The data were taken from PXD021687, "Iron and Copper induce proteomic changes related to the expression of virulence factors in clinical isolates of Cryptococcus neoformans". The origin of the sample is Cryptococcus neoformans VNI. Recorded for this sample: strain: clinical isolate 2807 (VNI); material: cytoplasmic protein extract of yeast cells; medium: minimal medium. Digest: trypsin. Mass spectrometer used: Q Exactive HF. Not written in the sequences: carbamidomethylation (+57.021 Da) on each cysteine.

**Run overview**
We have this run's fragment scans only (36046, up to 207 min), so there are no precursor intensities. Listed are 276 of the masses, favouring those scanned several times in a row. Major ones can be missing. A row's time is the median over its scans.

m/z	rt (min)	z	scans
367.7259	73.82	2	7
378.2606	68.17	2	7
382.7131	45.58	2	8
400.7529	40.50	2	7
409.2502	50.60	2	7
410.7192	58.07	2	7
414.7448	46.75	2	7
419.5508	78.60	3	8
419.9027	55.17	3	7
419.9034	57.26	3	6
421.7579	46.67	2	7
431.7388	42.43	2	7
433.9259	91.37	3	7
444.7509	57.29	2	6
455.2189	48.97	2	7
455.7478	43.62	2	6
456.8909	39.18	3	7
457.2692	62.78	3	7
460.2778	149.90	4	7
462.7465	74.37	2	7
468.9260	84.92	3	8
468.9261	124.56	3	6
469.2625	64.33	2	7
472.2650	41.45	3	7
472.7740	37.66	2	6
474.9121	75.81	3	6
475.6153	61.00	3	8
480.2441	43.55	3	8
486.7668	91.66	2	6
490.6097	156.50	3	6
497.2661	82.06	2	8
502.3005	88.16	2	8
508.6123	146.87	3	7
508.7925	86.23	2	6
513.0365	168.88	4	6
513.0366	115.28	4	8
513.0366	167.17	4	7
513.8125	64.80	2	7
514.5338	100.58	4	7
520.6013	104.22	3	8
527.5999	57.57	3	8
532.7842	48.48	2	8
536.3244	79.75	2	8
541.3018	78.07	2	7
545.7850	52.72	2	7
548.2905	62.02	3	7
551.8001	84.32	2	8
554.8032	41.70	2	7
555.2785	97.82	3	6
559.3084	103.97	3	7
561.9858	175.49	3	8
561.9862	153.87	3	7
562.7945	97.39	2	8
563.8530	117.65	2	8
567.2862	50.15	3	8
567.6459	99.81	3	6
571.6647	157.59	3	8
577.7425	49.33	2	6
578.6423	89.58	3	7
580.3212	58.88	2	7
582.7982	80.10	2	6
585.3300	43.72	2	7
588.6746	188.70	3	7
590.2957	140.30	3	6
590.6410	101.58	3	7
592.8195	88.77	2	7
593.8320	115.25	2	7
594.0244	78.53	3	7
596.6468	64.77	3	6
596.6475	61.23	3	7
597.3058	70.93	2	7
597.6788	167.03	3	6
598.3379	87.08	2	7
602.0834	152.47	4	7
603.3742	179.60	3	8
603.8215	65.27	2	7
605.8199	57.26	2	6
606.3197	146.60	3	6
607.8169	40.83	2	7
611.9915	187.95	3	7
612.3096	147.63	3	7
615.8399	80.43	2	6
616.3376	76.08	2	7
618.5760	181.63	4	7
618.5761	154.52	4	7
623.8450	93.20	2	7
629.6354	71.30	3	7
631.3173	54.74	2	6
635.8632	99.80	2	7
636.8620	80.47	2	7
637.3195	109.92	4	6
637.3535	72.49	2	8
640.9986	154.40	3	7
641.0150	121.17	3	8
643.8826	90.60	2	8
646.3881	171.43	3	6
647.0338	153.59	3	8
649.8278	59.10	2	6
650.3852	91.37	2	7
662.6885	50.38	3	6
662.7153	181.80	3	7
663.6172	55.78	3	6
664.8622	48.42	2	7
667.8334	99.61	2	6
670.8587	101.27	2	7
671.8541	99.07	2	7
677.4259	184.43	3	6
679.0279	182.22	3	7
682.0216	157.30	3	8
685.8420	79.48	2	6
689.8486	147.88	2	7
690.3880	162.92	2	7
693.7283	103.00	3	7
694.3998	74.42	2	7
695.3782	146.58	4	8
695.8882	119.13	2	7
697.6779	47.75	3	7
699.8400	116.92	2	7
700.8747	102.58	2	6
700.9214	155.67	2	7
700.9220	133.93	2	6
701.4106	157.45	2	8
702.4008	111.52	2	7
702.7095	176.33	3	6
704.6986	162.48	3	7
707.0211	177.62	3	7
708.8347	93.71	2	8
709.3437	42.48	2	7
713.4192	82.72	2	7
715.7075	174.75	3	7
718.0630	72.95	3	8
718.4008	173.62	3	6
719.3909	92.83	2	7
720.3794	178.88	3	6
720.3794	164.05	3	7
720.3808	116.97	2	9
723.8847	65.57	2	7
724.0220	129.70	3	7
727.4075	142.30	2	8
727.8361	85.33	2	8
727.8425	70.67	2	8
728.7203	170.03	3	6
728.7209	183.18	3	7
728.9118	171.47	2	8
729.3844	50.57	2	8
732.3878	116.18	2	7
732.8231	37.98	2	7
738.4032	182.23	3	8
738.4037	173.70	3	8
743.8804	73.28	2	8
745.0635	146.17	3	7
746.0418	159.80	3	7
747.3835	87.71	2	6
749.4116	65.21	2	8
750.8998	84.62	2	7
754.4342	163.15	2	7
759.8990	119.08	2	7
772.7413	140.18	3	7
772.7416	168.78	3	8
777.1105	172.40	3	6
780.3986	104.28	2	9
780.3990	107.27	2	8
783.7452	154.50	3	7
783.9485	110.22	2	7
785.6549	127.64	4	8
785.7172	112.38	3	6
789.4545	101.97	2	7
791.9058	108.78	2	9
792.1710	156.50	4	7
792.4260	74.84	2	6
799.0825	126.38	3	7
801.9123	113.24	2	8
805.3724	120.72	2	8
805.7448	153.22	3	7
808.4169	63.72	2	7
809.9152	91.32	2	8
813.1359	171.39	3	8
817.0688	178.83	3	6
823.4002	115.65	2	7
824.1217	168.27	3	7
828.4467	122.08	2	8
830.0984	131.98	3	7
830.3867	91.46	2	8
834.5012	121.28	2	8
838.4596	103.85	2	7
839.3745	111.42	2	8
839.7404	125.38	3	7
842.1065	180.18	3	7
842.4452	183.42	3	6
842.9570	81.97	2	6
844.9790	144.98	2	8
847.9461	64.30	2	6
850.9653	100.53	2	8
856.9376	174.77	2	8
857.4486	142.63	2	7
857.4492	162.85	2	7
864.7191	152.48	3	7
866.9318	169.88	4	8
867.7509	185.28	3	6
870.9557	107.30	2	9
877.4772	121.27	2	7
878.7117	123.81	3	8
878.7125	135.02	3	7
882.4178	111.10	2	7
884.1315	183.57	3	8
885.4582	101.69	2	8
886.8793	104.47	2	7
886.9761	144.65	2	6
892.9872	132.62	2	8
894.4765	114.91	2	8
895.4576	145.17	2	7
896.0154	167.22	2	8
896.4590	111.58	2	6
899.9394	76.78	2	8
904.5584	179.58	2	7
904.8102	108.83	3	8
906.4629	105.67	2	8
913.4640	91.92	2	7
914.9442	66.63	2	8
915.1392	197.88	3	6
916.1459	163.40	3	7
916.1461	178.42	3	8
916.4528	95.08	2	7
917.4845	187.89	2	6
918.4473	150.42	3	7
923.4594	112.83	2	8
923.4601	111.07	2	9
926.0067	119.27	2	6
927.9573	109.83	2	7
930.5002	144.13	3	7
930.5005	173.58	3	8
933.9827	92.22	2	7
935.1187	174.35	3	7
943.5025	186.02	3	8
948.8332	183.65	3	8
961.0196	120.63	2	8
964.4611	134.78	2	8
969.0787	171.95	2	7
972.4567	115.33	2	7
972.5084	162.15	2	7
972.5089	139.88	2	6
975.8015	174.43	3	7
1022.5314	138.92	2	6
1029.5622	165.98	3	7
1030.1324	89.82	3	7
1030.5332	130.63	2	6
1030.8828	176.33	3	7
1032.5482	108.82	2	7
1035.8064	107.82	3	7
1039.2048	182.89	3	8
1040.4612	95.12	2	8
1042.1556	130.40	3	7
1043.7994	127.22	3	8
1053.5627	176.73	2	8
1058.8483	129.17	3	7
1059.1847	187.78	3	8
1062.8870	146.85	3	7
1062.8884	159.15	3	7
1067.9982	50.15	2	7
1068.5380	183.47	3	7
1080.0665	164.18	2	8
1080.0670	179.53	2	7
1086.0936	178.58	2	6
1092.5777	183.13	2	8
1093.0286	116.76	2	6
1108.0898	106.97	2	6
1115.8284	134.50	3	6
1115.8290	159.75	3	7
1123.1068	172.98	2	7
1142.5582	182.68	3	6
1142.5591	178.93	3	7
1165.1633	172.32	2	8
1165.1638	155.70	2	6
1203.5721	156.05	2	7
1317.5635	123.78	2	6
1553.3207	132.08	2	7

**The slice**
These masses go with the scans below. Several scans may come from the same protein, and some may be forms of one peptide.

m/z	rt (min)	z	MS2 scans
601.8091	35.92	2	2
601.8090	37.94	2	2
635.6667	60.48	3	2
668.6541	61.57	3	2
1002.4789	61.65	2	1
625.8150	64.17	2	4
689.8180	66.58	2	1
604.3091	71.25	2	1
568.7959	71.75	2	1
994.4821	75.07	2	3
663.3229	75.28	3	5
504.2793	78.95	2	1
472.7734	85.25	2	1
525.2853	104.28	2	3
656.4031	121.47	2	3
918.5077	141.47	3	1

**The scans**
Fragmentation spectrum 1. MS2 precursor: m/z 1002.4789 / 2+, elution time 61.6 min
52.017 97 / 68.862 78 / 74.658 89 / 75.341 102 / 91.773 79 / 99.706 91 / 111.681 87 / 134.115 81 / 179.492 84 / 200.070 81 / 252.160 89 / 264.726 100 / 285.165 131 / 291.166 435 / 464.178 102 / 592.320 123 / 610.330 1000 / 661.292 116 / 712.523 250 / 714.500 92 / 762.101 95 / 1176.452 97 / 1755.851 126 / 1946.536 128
Leading candidate: QRPLDPTPFNDVM[+15.9949]ADGSK
Reliability: uncertain, 60%
Fragment matches:
610.33 → b5
291.17 → y3
285.17 → b2
592.32 → b5-H2O

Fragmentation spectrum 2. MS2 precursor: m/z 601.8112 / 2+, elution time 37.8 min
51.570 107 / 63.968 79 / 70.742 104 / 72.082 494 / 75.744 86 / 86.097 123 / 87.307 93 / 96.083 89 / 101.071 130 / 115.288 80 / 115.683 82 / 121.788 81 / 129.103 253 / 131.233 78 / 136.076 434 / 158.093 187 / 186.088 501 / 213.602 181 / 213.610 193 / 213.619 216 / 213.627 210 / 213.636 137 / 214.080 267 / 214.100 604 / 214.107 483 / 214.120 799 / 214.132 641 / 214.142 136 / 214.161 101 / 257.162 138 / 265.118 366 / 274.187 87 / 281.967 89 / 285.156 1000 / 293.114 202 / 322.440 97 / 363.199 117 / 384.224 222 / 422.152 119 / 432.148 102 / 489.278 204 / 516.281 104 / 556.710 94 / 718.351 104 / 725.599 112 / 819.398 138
Leading candidate: NAVVTGGDSGIGR
Reliability: probable, 90%
Fragment matches:
285.16 → b3
214.13 → y2-H2O
186.09 → b2
72.08 → imm. V
384.22 → b4
489.28 → y5
158.09 → a2
257.16 → a3
819.40 → y9
86.10 → imm. L/I
718.35 → y8

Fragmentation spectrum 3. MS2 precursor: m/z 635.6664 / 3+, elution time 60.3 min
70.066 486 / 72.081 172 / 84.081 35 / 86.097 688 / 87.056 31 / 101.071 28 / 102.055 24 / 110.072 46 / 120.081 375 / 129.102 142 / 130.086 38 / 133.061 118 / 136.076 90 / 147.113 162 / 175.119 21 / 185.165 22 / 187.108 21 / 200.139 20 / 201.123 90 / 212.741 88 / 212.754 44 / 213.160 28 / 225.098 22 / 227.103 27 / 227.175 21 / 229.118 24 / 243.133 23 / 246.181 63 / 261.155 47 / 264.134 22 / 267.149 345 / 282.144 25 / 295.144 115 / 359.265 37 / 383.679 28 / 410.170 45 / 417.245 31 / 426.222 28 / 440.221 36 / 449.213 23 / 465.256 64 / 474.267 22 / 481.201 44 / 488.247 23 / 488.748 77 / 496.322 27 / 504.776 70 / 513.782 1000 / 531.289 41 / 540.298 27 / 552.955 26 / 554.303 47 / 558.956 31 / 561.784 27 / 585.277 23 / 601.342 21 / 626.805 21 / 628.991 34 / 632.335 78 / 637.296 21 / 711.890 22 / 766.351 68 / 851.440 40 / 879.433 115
Leading candidate: EYRPGYIPPSITGQAQK
Reliability: secure, 99%
Fragment matches:
513.78 → y10²⁺
86.10 → imm. L/I
70.07 → imm. P
147.11 → y1
129.10 → y1-H2O
879.43 → b7
136.08 → imm. Y
201.12 → internal-SI
632.34 → y6
488.75 → b8²⁺
504.78 → y10-H2O²⁺
766.35 → b6
465.26 → y9²⁺
531.29 → y5
851.44 → a7
130.09 → y1-NH3
440.22 → b7²⁺
84.08 → imm. K-NH3
101.07 → imm. Q
383.68 → b6²⁺
282.14 → internal-PPS
102.06 → a1
449.21 → b3
585.28 → b5-H2O
474.27 → y4
264.13 → internal-PPS-H2O

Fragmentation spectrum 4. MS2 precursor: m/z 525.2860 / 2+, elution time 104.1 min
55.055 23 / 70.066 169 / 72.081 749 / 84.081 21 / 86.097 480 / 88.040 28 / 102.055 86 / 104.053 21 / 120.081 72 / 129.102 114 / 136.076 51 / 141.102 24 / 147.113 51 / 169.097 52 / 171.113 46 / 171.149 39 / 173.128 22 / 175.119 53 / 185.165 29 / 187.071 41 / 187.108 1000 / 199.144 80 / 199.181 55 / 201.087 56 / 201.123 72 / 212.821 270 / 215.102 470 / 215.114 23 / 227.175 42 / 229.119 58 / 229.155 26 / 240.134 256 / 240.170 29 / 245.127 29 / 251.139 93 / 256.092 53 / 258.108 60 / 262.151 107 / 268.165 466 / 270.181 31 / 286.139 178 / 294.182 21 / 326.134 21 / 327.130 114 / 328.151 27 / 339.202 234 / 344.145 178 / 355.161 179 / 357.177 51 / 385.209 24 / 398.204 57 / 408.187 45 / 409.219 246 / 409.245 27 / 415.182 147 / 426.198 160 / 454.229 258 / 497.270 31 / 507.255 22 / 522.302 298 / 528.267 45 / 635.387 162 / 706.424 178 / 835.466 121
Leading candidate: DVEALLFSR
Reliability: secure, 99%
Fragment matches:
187.11 → a2
72.08 → imm. V
86.10 → imm. L/I
215.10 → b2
522.30 → y4
409.22 → y3
344.15 → b3
706.42 → y6
635.39 → y5
415.18 → b4
835.47 → y7
262.15 → y2
102.06 → imm. E
201.12 → internal-VE-CO
120.08 → imm. F
229.12 → internal-VE
201.09 → internal-EA
199.18 → internal-LL-CO
175.12 → y1
528.27 → b5
227.18 → internal-LL
245.13 → y2-NH3
88.04 → a1
326.13 → b3-H2O

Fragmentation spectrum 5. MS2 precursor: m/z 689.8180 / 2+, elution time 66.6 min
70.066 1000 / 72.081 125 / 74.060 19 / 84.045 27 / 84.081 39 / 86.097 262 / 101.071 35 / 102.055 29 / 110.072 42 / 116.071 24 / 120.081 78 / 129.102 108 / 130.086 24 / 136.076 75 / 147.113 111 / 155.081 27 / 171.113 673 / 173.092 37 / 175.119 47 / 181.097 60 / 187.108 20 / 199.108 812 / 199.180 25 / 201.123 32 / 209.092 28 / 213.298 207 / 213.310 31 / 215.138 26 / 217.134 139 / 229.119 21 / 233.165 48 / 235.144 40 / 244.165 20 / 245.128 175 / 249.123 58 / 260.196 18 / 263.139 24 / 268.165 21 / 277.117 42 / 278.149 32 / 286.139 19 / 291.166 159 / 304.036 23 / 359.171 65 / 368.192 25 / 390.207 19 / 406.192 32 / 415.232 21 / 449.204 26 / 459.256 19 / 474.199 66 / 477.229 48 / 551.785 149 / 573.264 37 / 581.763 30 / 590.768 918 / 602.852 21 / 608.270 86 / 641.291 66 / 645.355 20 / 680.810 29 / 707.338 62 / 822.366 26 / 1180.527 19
Leading candidate: PTPFNDVMADGSK
Reliability: secure, 99%
Fragment matches:
70.07 → imm. P
590.77 → y11²⁺
199.11 → b2
171.11 → a2
245.13 → internal-PF
291.17 → y3
217.13 → internal-PF-CO
72.08 → imm. V
147.11 → y1
129.10 → y1-H2O
608.27 → y6
120.08 → imm. F
641.29 → y12²⁺
474.20 → internal-PFND
359.17 → internal-PFN
707.34 → y7
181.10 → b2-H2O
477.23 → y5
84.08 → imm. K-NH3
573.26 → internal-PFNDV
278.15 → b3-H2O
406.19 → y4
581.76 → y11-H2O²⁺
680.81 → parent-H2O²⁺
822.37 → y8
130.09 → y1-NH3
268.17 → a3
74.06 → imm. T
1180.53 → y11

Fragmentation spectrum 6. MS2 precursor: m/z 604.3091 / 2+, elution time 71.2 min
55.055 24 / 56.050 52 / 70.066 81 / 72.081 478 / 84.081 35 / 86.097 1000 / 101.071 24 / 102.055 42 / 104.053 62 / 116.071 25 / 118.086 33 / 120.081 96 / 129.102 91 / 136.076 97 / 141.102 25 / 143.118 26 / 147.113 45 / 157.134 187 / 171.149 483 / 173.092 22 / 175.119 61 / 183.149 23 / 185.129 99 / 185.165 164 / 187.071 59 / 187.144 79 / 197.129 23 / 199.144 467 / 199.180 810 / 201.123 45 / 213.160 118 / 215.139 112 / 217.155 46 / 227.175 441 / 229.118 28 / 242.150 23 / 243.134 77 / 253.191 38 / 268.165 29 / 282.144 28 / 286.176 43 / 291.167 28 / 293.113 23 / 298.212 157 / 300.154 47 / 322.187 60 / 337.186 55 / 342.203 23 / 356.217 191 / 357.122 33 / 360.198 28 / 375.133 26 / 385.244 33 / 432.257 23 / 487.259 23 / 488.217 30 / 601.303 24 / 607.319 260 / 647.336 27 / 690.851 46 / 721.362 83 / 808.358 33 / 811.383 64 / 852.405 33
Leading candidate: IIEMNPSTFR
Reliability: secure, 99%
Fragment matches:
86.10 → imm. L/I
199.18 → a2
227.18 → b2
607.32 → y5
356.22 → b3
215.14 → internal-IE-CO
120.08 → imm. F
721.36 → y6
70.07 → imm. P
243.13 → internal-IE
104.05 → imm. M
175.12 → y1
322.19 → y2
102.06 → imm. E
852.41 → y7
357.12 → internal-EMN-H2O
488.22 → internal-IEMN
375.13 → internal-EMN
601.30 → b5
487.26 → b4

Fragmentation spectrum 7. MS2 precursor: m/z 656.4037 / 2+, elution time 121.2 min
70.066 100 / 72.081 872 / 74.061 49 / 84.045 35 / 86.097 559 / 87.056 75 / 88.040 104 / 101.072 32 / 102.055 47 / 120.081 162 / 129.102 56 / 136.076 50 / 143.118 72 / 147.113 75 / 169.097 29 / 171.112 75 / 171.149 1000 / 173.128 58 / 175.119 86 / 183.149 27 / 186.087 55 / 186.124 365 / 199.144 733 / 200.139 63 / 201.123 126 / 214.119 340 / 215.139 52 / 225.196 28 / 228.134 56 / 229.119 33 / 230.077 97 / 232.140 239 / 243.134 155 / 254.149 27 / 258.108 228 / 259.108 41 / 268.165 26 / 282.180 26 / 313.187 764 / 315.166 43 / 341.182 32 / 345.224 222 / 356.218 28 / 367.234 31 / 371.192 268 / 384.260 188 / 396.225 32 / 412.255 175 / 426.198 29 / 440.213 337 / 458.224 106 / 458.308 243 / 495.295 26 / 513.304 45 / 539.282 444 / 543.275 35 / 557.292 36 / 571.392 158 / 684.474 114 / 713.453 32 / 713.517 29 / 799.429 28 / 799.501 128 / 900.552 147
Leading candidate: VVNVTDLLILGR
Reliability: secure, 99%
Fragment matches:
171.15 → a2
72.08 → imm. V
313.19 → b3
199.14 → b2
86.10 → imm. L/I
186.12 → internal-VN-CO
214.12 → internal-VN
458.31 → y4
232.14 → y2
345.22 → y3
384.26 → a4
412.26 → b4
571.39 → y5
900.55 → y8
799.50 → y7
201.12 → internal-VT
684.47 → y6
88.04 → imm. D
175.12 → y1
171.11 → internal-LG
87.06 → imm. N
143.12 → internal-LG-CO
173.13 → internal-VT-CO
74.06 → imm. T
513.30 → b5
315.17 → internal-NVT
229.12 → internal-DL
495.30 → b5-H2O

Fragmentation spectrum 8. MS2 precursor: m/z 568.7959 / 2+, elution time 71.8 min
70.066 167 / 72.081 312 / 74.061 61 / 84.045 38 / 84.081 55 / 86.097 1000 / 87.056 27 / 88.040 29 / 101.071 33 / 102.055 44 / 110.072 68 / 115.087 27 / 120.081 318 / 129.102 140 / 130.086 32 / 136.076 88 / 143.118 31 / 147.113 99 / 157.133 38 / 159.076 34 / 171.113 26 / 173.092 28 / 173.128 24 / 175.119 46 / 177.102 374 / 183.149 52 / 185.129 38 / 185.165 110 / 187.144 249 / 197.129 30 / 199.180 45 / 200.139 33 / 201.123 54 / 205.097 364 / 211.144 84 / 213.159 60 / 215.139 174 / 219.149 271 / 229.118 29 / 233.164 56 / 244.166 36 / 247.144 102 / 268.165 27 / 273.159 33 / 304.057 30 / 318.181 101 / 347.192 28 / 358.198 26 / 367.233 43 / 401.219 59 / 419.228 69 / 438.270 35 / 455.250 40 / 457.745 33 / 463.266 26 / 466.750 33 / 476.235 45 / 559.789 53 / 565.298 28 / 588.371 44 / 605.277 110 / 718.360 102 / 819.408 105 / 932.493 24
Leading candidate: GFLTIEEAEK
Reliability: secure, 99%
Fragment matches:
86.10 → imm. L/I
177.10 → a2
205.10 → b2
120.08 → imm. F
187.14 → internal-LT-CO
215.14 → internal-LT
129.10 → y1-H2O
605.28 → y5
819.41 → y7
718.36 → y6
318.18 → b3
147.11 → y1
419.23 → b4
74.06 → imm. T
401.22 → b4-H2O
84.08 → imm. K-NH3
559.79 → parent-H2O²⁺
476.24 → y4
102.06 → imm. E
84.05 → imm. E-H2O
466.75 → y8²⁺
457.75 → y8-H2O²⁺
130.09 → y1-NH3
197.13 → internal-LT-H2O
347.19 → y3
932.49 → y8

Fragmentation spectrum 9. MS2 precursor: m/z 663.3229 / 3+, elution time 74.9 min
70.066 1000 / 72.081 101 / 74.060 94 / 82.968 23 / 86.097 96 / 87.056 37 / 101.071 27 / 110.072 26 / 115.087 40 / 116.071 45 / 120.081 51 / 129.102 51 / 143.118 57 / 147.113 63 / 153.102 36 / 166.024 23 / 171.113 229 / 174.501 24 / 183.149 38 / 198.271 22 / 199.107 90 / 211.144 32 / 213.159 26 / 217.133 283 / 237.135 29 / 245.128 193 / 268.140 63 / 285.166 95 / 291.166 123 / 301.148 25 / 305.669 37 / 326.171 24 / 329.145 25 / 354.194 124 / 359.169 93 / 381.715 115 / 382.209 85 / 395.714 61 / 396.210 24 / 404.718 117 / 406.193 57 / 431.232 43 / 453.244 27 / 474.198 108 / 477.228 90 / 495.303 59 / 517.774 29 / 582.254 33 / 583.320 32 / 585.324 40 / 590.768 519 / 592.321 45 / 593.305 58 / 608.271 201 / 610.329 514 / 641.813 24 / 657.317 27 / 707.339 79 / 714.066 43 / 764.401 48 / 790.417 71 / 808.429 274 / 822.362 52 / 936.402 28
Against scan 5, the neutral mass is about 609.33 Da heavier. Recurring here: scan 5's y1, y3, y4, y5, y6, y7, y8 and y11²⁺. Shifted by that mass: that scan's b2 to 808.43 (b7 here).
Leading candidate: QRPLDPTPFNDVMADGSK
Reliability: secure, 99%
Fragment matches:
70.07 → imm. P
590.77 → y11²⁺
610.33 → b5
217.13 → internal-PF-CO
808.43 → b7
171.11 → internal-PT-CO
608.27 → y6
245.13 → internal-PF
354.19 → b6²⁺
291.17 → y3
404.72 → b7²⁺
474.20 → internal-PFND
72.08 → imm. V
86.10 → imm. L/I
285.17 → b2
74.06 → y1²⁺
359.17 → internal-PFN
199.11 → internal-PT
477.23 → y5
707.34 → y7
790.42 → b7-H2O
268.14 → b2-NH3
147.11 → y1
395.71 → b7-H2O²⁺
495.30 → b4
593.31 → b5-NH3
406.19 → y4
822.36 → y8
129.10 → y1-H2O
120.08 → imm. F
592.32 → b5-H2O
183.15 → internal-PL-CO
305.67 → b5²⁺
87.06 → imm. N
582.25 → y11-NH3²⁺
211.14 → internal-PL
517.77 → b9-H2O²⁺
936.40 → y9
453.24 → b8²⁺
101.07 → a1
657.32 → parent-H2O³⁺
329.15 → internal-NDV
326.17 → internal-PLD
396.21 → b7-NH3²⁺

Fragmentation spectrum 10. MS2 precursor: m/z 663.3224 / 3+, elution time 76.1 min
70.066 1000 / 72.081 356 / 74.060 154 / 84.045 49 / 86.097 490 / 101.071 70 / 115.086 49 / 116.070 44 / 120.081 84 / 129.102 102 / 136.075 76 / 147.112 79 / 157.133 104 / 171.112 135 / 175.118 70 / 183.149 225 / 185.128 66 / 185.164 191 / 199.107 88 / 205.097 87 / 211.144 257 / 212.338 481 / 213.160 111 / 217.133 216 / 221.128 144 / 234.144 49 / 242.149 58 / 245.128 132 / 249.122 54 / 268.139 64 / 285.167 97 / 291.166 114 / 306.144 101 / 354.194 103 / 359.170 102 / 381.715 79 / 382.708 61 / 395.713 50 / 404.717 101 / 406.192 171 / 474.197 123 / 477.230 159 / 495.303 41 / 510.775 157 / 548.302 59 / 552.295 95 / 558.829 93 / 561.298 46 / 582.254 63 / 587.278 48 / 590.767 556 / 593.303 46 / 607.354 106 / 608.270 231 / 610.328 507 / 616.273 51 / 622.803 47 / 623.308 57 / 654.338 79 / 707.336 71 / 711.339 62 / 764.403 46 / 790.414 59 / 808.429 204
Same precursor as scan 9. Shared peaks include scan 9's y1, y1²⁺, y3, y4, y5, y6, y7 and y11²⁺.
Leading candidate: QRPLDPTPFNDVMADGSK
Reliability: secure, 99%
Fragment matches:
70.07 → imm. P
590.77 → y11²⁺
610.33 → b5
86.10 → imm. L/I
72.08 → imm. V
211.14 → internal-PL
608.27 → y6
183.15 → internal-PL-CO
217.13 → internal-PF-CO
808.43 → b7
406.19 → y4
477.23 → y5
74.06 → y1²⁺
171.11 → internal-PT-CO
245.13 → internal-PF
474.20 → internal-PFND
291.17 → y3
354.19 → b6²⁺
129.10 → y1-H2O
359.17 → internal-PFN
404.72 → b7²⁺
285.17 → b2
199.11 → internal-PT
120.08 → imm. F
147.11 → y1
707.34 → y7
101.07 → a1
268.14 → b2-NH3
582.25 → y11-NH3²⁺
790.41 → b7-H2O
395.71 → b7-H2O²⁺
234.14 → y2
84.05 → imm. Q-NH3
593.30 → b5-NH3
495.30 → b4

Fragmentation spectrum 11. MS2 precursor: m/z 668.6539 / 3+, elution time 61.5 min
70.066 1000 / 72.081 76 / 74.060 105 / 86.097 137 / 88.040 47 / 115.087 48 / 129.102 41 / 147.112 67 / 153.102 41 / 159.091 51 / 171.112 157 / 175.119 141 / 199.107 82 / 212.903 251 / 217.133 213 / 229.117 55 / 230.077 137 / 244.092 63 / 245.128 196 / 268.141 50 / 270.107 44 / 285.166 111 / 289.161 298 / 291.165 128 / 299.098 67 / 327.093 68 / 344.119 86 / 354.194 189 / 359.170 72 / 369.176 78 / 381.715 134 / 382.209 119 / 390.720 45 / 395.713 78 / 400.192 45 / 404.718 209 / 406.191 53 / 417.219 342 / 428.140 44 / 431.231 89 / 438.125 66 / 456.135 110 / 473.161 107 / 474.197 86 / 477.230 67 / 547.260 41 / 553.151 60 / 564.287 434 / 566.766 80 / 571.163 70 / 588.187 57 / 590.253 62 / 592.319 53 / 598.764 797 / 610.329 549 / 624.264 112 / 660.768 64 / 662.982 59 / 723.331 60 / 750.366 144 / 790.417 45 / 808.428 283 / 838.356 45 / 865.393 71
Compared with scan 9, this peptide measures about 15.99 Da heavier. The peaks in common include scan 9's b6²⁺, b7, b7²⁺, y1, y1²⁺, y3, y4 and y5. Shifted by that mass, divided by the ion's charge: that scan's y6 to 624.26, y7 to 723.33, y8 to 838.36, y11²⁺ to 598.76.
Leading candidate: QRPLDPTPFNDVM[+15.9949]ADGSK
Reliability: secure, 99%
Fragment matches:
70.07 → imm. P
598.76 → y11²⁺
610.33 → b5
808.43 → b7
217.13 → internal-PF-CO
404.72 → b7²⁺
245.13 → internal-PF
354.19 → b6²⁺
171.11 → internal-PT-CO
86.10 → imm. L/I
291.17 → y3
624.26 → y6
285.17 → b2
74.06 → y1²⁺
474.20 → internal-PFND
199.11 → internal-PT
566.77 → y11-CH4SO²⁺
395.71 → b7-H2O²⁺
72.08 → imm. V
359.17 → internal-PFN
477.23 → y5
147.11 → y1
244.09 → internal-ADG
590.25 → y11-NH3²⁺
723.33 → y7
662.98 → parent-NH3³⁺
229.12 → internal-LD
406.19 → y4
592.32 → b5-H2O
268.14 → b2-NH3
88.04 → imm. D
790.42 → b7-H2O
838.36 → y8
129.10 → y1-H2O
Likely interfering peptide: GGDNEDWFQNR/2 at m/z 669.28, with y1 175.12, b3 230.08, y2 289.16, b4 344.12, y3 417.22, b5 473.16, y4 564.29, b6 588.19, y5 750.37, y6 865.39

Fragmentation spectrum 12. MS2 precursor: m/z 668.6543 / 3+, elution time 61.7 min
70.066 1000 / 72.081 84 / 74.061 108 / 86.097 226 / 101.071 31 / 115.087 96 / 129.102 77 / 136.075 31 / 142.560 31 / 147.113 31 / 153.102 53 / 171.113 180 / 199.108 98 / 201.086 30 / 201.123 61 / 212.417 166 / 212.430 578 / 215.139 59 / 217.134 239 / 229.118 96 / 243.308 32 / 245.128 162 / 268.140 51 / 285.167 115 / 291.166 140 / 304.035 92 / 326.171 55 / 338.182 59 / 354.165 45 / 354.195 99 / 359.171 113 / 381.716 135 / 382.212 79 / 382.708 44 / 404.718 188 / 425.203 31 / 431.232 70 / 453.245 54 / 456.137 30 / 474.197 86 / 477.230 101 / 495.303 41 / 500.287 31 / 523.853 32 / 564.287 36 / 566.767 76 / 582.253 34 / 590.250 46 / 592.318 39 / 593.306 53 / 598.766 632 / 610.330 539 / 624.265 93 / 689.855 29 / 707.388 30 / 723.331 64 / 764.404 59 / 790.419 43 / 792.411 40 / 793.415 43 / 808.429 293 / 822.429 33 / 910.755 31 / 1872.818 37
The same precursor as scan 11 and at about the same time. Recurring here: scan 11's b7²⁺, y1, y1²⁺, y3, y5, y6, y7 and y11²⁺.
Leading candidate: QRPLDPTPFNDVM[+15.9949]ADGSK
Reliability: secure, 99%
Fragment matches:
70.07 → imm. P
598.77 → y11²⁺
610.33 → b5
808.43 → b7
217.13 → internal-PF-CO
86.10 → imm. L/I
404.72 → b7²⁺
171.11 → internal-PT-CO
245.13 → internal-PF
291.17 → y3
285.17 → b2
359.17 → internal-PFN
74.06 → y1²⁺
477.23 → y5
354.20 → b6²⁺
199.11 → internal-PT
229.12 → internal-LD
624.27 → y6
474.20 → internal-PFND
72.08 → imm. V
129.10 → y1-H2O
566.77 → y11-CH4SO²⁺
723.33 → y7
201.12 → internal-LD-CO
326.17 → internal-PLD
453.25 → b8²⁺
593.31 → b5-NH3
268.14 → b2-NH3
590.25 → y11-NH3²⁺
790.42 → b7-H2O
495.30 → b4
592.32 → b5-H2O
147.11 → y1
101.07 → a1
707.39 → b6

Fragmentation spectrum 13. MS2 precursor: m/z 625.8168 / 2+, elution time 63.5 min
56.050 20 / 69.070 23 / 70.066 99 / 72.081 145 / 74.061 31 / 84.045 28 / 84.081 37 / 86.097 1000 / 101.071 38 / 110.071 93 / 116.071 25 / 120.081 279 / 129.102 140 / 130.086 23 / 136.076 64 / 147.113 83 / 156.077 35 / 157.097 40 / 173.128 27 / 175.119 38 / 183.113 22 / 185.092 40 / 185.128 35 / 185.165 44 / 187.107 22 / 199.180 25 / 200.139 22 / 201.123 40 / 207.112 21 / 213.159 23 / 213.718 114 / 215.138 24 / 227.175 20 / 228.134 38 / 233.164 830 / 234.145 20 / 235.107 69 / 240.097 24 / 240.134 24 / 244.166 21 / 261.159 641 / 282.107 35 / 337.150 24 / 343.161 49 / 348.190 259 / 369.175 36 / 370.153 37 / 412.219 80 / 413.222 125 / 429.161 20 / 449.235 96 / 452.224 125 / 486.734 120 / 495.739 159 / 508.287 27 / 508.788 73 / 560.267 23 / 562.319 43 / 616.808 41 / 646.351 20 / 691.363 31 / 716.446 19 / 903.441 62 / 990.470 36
Leading candidate: IFSPDEITSNK
Reliability: secure, 99%
Fragment matches:
86.10 → imm. L/I
233.16 → a2
261.16 → b2
120.08 → imm. F
348.19 → b3
495.74 → y9²⁺
129.10 → y1-H2O
452.22 → y8²⁺
486.73 → y9-H2O²⁺
70.07 → imm. P
449.24 → y4
147.11 → y1
235.11 → internal-FS
903.44 → b8
562.32 → y5
616.81 → parent-H2O²⁺
185.09 → internal-SP
157.10 → internal-SP-CO
84.08 → imm. K-NH3
990.47 → b9
74.06 → imm. T
691.36 → y6
84.05 → imm. E-H2O
215.14 → internal-IT
130.09 → y1-NH3
560.27 → b5
207.11 → internal-FS-CO
429.16 → internal-SPDE

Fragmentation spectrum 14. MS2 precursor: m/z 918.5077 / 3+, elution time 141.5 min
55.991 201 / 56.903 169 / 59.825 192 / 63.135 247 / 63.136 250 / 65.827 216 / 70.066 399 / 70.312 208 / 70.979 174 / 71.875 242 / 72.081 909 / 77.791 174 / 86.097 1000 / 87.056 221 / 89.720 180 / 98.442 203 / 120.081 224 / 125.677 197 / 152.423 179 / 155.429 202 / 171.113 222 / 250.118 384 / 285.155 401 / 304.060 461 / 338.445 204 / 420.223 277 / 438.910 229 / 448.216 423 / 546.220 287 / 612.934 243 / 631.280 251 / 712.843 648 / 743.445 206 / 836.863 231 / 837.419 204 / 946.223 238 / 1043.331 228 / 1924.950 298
Leading candidate: none found

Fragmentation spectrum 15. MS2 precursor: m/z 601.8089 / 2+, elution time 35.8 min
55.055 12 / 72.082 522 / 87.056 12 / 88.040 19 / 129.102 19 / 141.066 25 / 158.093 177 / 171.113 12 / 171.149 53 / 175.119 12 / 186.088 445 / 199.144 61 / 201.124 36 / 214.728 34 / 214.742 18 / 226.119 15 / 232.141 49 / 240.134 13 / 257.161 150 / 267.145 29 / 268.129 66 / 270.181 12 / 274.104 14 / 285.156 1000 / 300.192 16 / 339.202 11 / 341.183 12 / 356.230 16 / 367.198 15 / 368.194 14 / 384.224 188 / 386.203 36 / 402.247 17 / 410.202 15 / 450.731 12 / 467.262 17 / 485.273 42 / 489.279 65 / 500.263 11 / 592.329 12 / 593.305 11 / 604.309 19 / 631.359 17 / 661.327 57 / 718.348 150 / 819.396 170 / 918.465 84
Same precursor as scan 2, but 2 min earlier. Shared peaks include that scan's b2, b3, b4, y5, y8 and y9.
Leading candidate: NAVVTGGDSGIGR
Reliability: secure, 99%
Fragment matches:
285.16 → b3
72.08 → imm. V
186.09 → b2
384.22 → b4
158.09 → a2
819.40 → y9
257.16 → a3
718.35 → y8
918.47 → y10
268.13 → b3-NH3
489.28 → y5
199.14 → internal-VV
661.33 → y7
171.15 → internal-VV-CO
232.14 → y2
485.27 → b5
201.12 → internal-VT
267.15 → b3-H2O
604.31 → y6
88.04 → imm. D
402.25 → y4
467.26 → b5-H2O
356.23 → a4
300.19 → internal-VVT
410.20 → y9²⁺
367.20 → b4-NH3
171.11 → internal-AV
175.12 → y1
87.06 → a1
270.18 → internal-AVV
450.73 → y10-H2O²⁺
500.26 → y11-H2O²⁺

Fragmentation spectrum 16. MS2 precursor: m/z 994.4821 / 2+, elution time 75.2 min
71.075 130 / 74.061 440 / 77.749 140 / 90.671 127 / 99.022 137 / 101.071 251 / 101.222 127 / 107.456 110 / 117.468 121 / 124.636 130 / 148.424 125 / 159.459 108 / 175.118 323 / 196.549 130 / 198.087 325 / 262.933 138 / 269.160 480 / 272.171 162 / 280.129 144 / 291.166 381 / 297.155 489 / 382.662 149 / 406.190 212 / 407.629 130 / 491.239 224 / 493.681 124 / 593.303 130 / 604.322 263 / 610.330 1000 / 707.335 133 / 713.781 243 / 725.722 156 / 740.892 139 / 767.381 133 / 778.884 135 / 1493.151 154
The same neutral mass as scan 9, in a different charge state and at about the same time. The peaks in common include scan 9's b5, y3, y4 and y7.
Leading candidate: QRPLDPTPFNDVMADGSK
Reliability: uncertain, 60%
Fragment matches:
610.33 → b5
74.06 → imm. T
291.17 → y3
101.07 → a1
406.19 → y4
707.34 → y7
593.30 → b5-NH3

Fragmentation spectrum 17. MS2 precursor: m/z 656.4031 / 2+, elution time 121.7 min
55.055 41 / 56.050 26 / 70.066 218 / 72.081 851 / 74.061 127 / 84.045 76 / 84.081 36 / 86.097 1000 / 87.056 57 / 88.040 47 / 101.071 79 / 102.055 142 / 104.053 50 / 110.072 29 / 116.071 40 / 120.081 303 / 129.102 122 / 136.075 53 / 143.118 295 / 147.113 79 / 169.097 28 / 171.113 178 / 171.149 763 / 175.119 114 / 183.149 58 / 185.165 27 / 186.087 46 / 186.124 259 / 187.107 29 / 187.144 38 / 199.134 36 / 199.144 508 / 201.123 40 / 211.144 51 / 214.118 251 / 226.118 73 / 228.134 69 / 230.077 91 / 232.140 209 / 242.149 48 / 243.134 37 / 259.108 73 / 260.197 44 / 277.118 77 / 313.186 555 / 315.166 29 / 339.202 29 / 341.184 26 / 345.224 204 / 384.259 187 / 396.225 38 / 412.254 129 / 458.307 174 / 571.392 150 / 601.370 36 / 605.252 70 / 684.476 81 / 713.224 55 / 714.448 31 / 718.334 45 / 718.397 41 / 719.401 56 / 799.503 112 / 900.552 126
Same precursor as scan 7 and at about the same time. The peaks in common include that scan's y1, y2, y3, y4, y5, y6, y7 and y8.
Leading candidate: VVNVTDLLILGR
Reliability: secure, 99%
Fragment matches:
86.10 → imm. L/I
72.08 → imm. V
171.15 → a2
313.19 → b3
199.14 → b2
143.12 → internal-LG-CO
186.12 → internal-VN-CO
214.12 → internal-VN
232.14 → y2
345.22 → y3
384.26 → a4
171.11 → internal-LG
458.31 → y4
571.39 → y5
412.25 → b4
74.06 → imm. T
900.55 → y8
175.12 → y1
799.50 → y7
684.48 → y6
87.06 → imm. N
88.04 → imm. D
201.12 → internal-VT
315.17 → internal-NVT

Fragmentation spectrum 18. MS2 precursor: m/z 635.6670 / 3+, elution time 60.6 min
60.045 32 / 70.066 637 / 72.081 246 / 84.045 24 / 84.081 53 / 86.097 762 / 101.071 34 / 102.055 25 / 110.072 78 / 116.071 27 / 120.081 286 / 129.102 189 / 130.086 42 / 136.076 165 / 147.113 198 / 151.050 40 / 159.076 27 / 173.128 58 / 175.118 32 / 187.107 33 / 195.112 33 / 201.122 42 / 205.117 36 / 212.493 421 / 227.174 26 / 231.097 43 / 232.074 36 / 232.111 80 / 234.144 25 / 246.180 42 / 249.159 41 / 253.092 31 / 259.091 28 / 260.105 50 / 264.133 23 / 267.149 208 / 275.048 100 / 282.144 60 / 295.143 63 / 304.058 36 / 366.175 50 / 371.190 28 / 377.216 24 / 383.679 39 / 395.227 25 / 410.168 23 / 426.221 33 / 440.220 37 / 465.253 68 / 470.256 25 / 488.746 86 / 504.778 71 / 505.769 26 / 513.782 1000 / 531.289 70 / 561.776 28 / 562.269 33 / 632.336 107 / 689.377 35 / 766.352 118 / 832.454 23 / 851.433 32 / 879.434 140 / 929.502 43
Same precursor as scan 3 and at about the same time. Shared peaks include that scan's b7, b7²⁺, b8²⁺, y1, y5, y6, y9²⁺ and y10²⁺.
Leading candidate: EYRPGYIPPSITGQAQK
Reliability: probable, 90%
Fragment matches:
513.78 → y10²⁺
86.10 → imm. L/I
70.07 → imm. P
147.11 → y1
129.10 → y1-H2O
136.08 → imm. Y
879.43 → b7
766.35 → b6
632.34 → y6
488.75 → b8²⁺
504.78 → y10-H2O²⁺
531.29 → y5
465.25 → y9²⁺
282.14 → internal-PPS
173.13 → internal-SI-CO
84.08 → imm. K-NH3
929.50 → y9
201.12 → internal-SI
130.09 → y1-NH3
383.68 → b6²⁺
440.22 → b7²⁺
101.07 → imm. Q
195.11 → internal-PP
60.05 → imm. S
159.08 → internal-TG
102.06 → a1
395.23 → internal-IPPS
84.05 → imm. E-H2O
264.13 → internal-PPS-H2O
832.45 → y8

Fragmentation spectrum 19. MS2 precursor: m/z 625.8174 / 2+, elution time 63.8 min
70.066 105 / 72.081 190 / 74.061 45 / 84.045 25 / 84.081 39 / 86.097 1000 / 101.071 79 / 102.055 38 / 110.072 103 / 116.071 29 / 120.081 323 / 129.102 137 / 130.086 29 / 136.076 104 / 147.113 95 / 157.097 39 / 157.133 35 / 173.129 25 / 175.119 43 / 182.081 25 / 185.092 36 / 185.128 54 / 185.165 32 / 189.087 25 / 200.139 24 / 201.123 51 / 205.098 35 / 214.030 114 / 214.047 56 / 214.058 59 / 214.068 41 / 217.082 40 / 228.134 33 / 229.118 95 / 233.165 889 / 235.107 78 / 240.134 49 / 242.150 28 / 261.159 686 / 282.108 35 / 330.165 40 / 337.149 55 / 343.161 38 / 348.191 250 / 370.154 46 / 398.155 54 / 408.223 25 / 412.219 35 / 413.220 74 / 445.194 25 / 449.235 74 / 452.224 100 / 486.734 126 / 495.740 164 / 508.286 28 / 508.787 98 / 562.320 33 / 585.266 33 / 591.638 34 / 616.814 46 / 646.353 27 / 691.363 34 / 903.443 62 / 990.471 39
Same precursor as scan 13 and at about the same time. The peaks in common include that scan's b8, b9, y1, y4, y5, y6, y8²⁺ and y9²⁺.
Leading candidate: IFSPDEITSNK
Reliability: secure, 99%
Fragment matches:
86.10 → imm. L/I
233.17 → a2
261.16 → b2
120.08 → imm. F
348.19 → b3
495.74 → y9²⁺
129.10 → y1-H2O
486.73 → y9-H2O²⁺
70.07 → imm. P
452.22 → y8²⁺
147.11 → y1
235.11 → internal-FS
449.24 → y4
903.44 → b8
616.81 → parent-H2O²⁺
74.06 → imm. T
157.10 → internal-SP-CO
84.08 → imm. K-NH3
990.47 → b9
102.06 → imm. E
185.09 → internal-SP
691.36 → y6
562.32 → y5
130.09 → y1-NH3
84.05 → imm. E-H2O
189.09 → internal-TS

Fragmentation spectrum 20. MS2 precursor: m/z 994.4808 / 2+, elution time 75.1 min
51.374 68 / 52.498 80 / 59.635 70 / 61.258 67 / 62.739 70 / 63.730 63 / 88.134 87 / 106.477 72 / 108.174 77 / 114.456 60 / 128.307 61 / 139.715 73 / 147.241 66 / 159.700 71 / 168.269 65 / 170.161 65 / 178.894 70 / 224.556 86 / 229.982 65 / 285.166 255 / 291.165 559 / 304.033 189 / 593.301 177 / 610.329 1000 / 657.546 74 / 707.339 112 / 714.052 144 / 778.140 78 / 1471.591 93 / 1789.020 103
Same neutral mass as scan 9, at another charge and at about the same time. The peaks in common include that scan's b2, b5, y3 and y7.
Leading candidate: QRPLDPTPFNDVMADGSK
Reliability: uncertain, 60%
Fragment matches:
610.33 → b5
291.17 → y3
285.17 → b2
593.30 → b5-NH3
707.34 → y7

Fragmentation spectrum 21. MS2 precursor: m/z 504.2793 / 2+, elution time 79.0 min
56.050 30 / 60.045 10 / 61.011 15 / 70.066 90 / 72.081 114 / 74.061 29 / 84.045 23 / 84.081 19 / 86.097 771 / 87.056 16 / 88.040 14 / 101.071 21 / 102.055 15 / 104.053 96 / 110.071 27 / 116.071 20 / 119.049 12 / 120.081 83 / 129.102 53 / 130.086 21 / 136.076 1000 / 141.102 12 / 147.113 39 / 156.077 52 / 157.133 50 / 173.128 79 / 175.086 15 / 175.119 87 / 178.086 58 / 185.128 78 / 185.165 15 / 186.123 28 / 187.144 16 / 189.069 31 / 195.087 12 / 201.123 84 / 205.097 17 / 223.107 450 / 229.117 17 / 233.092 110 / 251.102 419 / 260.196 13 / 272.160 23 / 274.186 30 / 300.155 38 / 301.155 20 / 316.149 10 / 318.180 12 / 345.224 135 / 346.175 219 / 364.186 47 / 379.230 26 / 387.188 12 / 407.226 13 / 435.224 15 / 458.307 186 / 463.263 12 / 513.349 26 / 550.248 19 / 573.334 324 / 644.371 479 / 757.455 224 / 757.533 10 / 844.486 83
Leading candidate: YSLADIAVR
Reliability: secure, 99%
Fragment matches:
136.08 → imm. Y
86.10 → imm. L/I
644.37 → y6
223.11 → a2
251.10 → b2
573.33 → y5
757.46 → y7
346.18 → b3-H2O
458.31 → y4
345.22 → y3
72.08 → imm. V
233.09 → b2-H2O
175.12 → y1
201.12 → internal-SL
844.49 → y8
173.13 → internal-SL-CO
185.13 → internal-LA
157.13 → internal-LA-CO
364.19 → b3
300.16 → internal-LAD
274.19 → y2
379.23 → y7²⁺
272.16 → internal-SLA
550.25 → b5
229.12 → internal-DI
435.22 → b4
88.04 → imm. D
407.23 → a4
387.19 → internal-SLAD
60.05 → imm. S

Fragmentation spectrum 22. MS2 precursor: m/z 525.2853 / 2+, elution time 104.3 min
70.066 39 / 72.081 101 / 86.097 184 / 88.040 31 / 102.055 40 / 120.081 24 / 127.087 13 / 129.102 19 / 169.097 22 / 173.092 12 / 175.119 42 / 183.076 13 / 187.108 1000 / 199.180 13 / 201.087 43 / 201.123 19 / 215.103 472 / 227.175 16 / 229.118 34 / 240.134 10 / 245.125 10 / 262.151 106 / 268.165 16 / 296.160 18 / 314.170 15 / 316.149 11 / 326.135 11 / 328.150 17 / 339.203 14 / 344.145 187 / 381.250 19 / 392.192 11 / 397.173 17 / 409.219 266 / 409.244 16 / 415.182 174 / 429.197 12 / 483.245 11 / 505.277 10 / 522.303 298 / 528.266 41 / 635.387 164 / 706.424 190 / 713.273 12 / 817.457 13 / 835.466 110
The same precursor as scan 4 and at about the same time. Recurring here: scan 4's b5, y1, y2, y3, y4, y5, y6 and y7.
Leading candidate: DVEALLFSR
Reliability: secure, 99%
Fragment matches:
187.11 → a2
215.10 → b2
522.30 → y4
409.22 → y3
706.42 → y6
344.15 → b3
86.10 → imm. L/I
415.18 → b4
635.39 → y5
835.47 → y7
262.15 → y2
72.08 → imm. V
201.09 → internal-EA
175.12 → y1
528.27 → b5
102.06 → imm. E
229.12 → internal-VE
88.04 → a1
120.08 → imm. F
201.12 → internal-VE-CO
296.16 → internal-EAL-H2O
397.17 → b4-H2O
227.18 → internal-LL
314.17 → internal-EAL
183.08 → internal-EA-H2O
199.18 → internal-LL-CO
817.46 → y7-H2O
173.09 → internal-EA-CO
392.19 → y3-NH3
326.14 → b3-H2O
316.15 → a3
505.28 → y4-NH3
245.13 → y2-NH3

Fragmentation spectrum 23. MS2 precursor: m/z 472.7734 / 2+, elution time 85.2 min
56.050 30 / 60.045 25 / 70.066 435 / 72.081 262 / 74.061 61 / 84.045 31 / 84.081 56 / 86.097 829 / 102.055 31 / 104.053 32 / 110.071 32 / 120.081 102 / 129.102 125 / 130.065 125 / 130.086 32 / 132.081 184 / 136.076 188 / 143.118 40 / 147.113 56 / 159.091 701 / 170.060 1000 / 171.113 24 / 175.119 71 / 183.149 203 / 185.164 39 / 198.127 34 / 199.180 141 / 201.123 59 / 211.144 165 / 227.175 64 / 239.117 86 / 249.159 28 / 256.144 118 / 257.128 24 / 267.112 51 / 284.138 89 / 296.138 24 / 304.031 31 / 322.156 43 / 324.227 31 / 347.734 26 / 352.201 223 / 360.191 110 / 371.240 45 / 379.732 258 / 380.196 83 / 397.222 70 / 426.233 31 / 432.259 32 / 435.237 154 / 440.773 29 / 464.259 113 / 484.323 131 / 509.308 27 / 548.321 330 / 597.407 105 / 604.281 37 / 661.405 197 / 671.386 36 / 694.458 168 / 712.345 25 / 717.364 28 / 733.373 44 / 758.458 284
Leading candidate: WPLIIM[+15.9949]R
Reliability: secure, 99%
Fragment matches:
86.10 → imm. L/I
159.09 → imm. W
70.07 → imm. P
548.32 → y4
758.46 → y6
379.73 → y6²⁺
183.15 → internal-PL-CO
661.41 → y5
694.46 → y6-CH4SO
211.14 → internal-PL
435.24 → y3
199.18 → internal-LI-CO
484.32 → y4-CH4SO
256.14 → a2
464.26 → parent-NH3²⁺
597.41 → y5-CH4SO
284.14 → b2
175.12 → y1
397.22 → b3
227.18 → internal-LI
371.24 → y3-CH4SO
322.16 → y2
104.05 → imm. M
324.23 → internal-PLI
440.77 → parent-CH4SO²⁺
347.73 → y6-CH4SO²⁺

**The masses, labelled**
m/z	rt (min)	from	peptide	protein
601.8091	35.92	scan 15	NAVVTGGDSGIGR	Glucose and ribitol dehydrogenase (J9VLN0)
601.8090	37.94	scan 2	NAVVTGGDSGIGR	Glucose and ribitol dehydrogenase (J9VLN0)
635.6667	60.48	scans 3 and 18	EYRPGYIPPSITGQAQK	Glucose and ribitol dehydrogenase (J9VLN0)
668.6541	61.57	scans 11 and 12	QRPLDPTPFNDVM[+15.9949]ADGSK	Glucose and ribitol dehydrogenase (J9VLN0)
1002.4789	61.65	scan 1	QRPLDPTPFNDVM[+15.9949]ADGSK (uncertain)	Glucose and ribitol dehydrogenase (J9VLN0), if the peptide is right
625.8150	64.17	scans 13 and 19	IFSPDEITSNK	Phosphoketolase (J9VMW1)
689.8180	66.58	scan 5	PTPFNDVMADGSK	Glucose and ribitol dehydrogenase (J9VLN0)
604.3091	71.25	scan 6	IIEMNPSTFR	Phosphoketolase (J9VMW1)
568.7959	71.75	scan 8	GFLTIEEAEK	Phosphoketolase (J9VMW1)
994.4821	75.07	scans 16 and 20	QRPLDPTPFNDVMADGSK (uncertain)	Glucose and ribitol dehydrogenase (J9VLN0), if the peptide is right
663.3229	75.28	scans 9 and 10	QRPLDPTPFNDVMADGSK	Glucose and ribitol dehydrogenase (J9VLN0)
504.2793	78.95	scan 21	YSLADIAVR	Phosphoketolase (J9VMW1)
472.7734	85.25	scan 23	WPLIIM[+15.9949]R	Phosphoketolase (J9VMW1)
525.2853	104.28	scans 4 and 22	DVEALLFSR	Phosphoketolase (J9VMW1)
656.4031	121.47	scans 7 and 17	VVNVTDLLILGR	Phosphoketolase (J9VMW1)
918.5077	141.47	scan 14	not assigned	-

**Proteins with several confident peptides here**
- Scans 2, 3, 5, 9, 10, 11, 12, 15 and 18: 4 peptides of Glucose and ribitol dehydrogenase (CNAG_00984, J9VLN0). These scans cover residues 10-26, 32-49 and 60-72 of its 305 residues. Scans 1, 16 and 20 may belong here too.
- Scans 4, 6, 7, 8, 13, 17, 19, 21, 22 and 23: 7 peptides of Phosphoketolase (CNAG_02230, J9VMW1). These scans cover residues 325-331, 464-484, 642-651, 702-713, 746-754 and 789-797 of its 851 residues.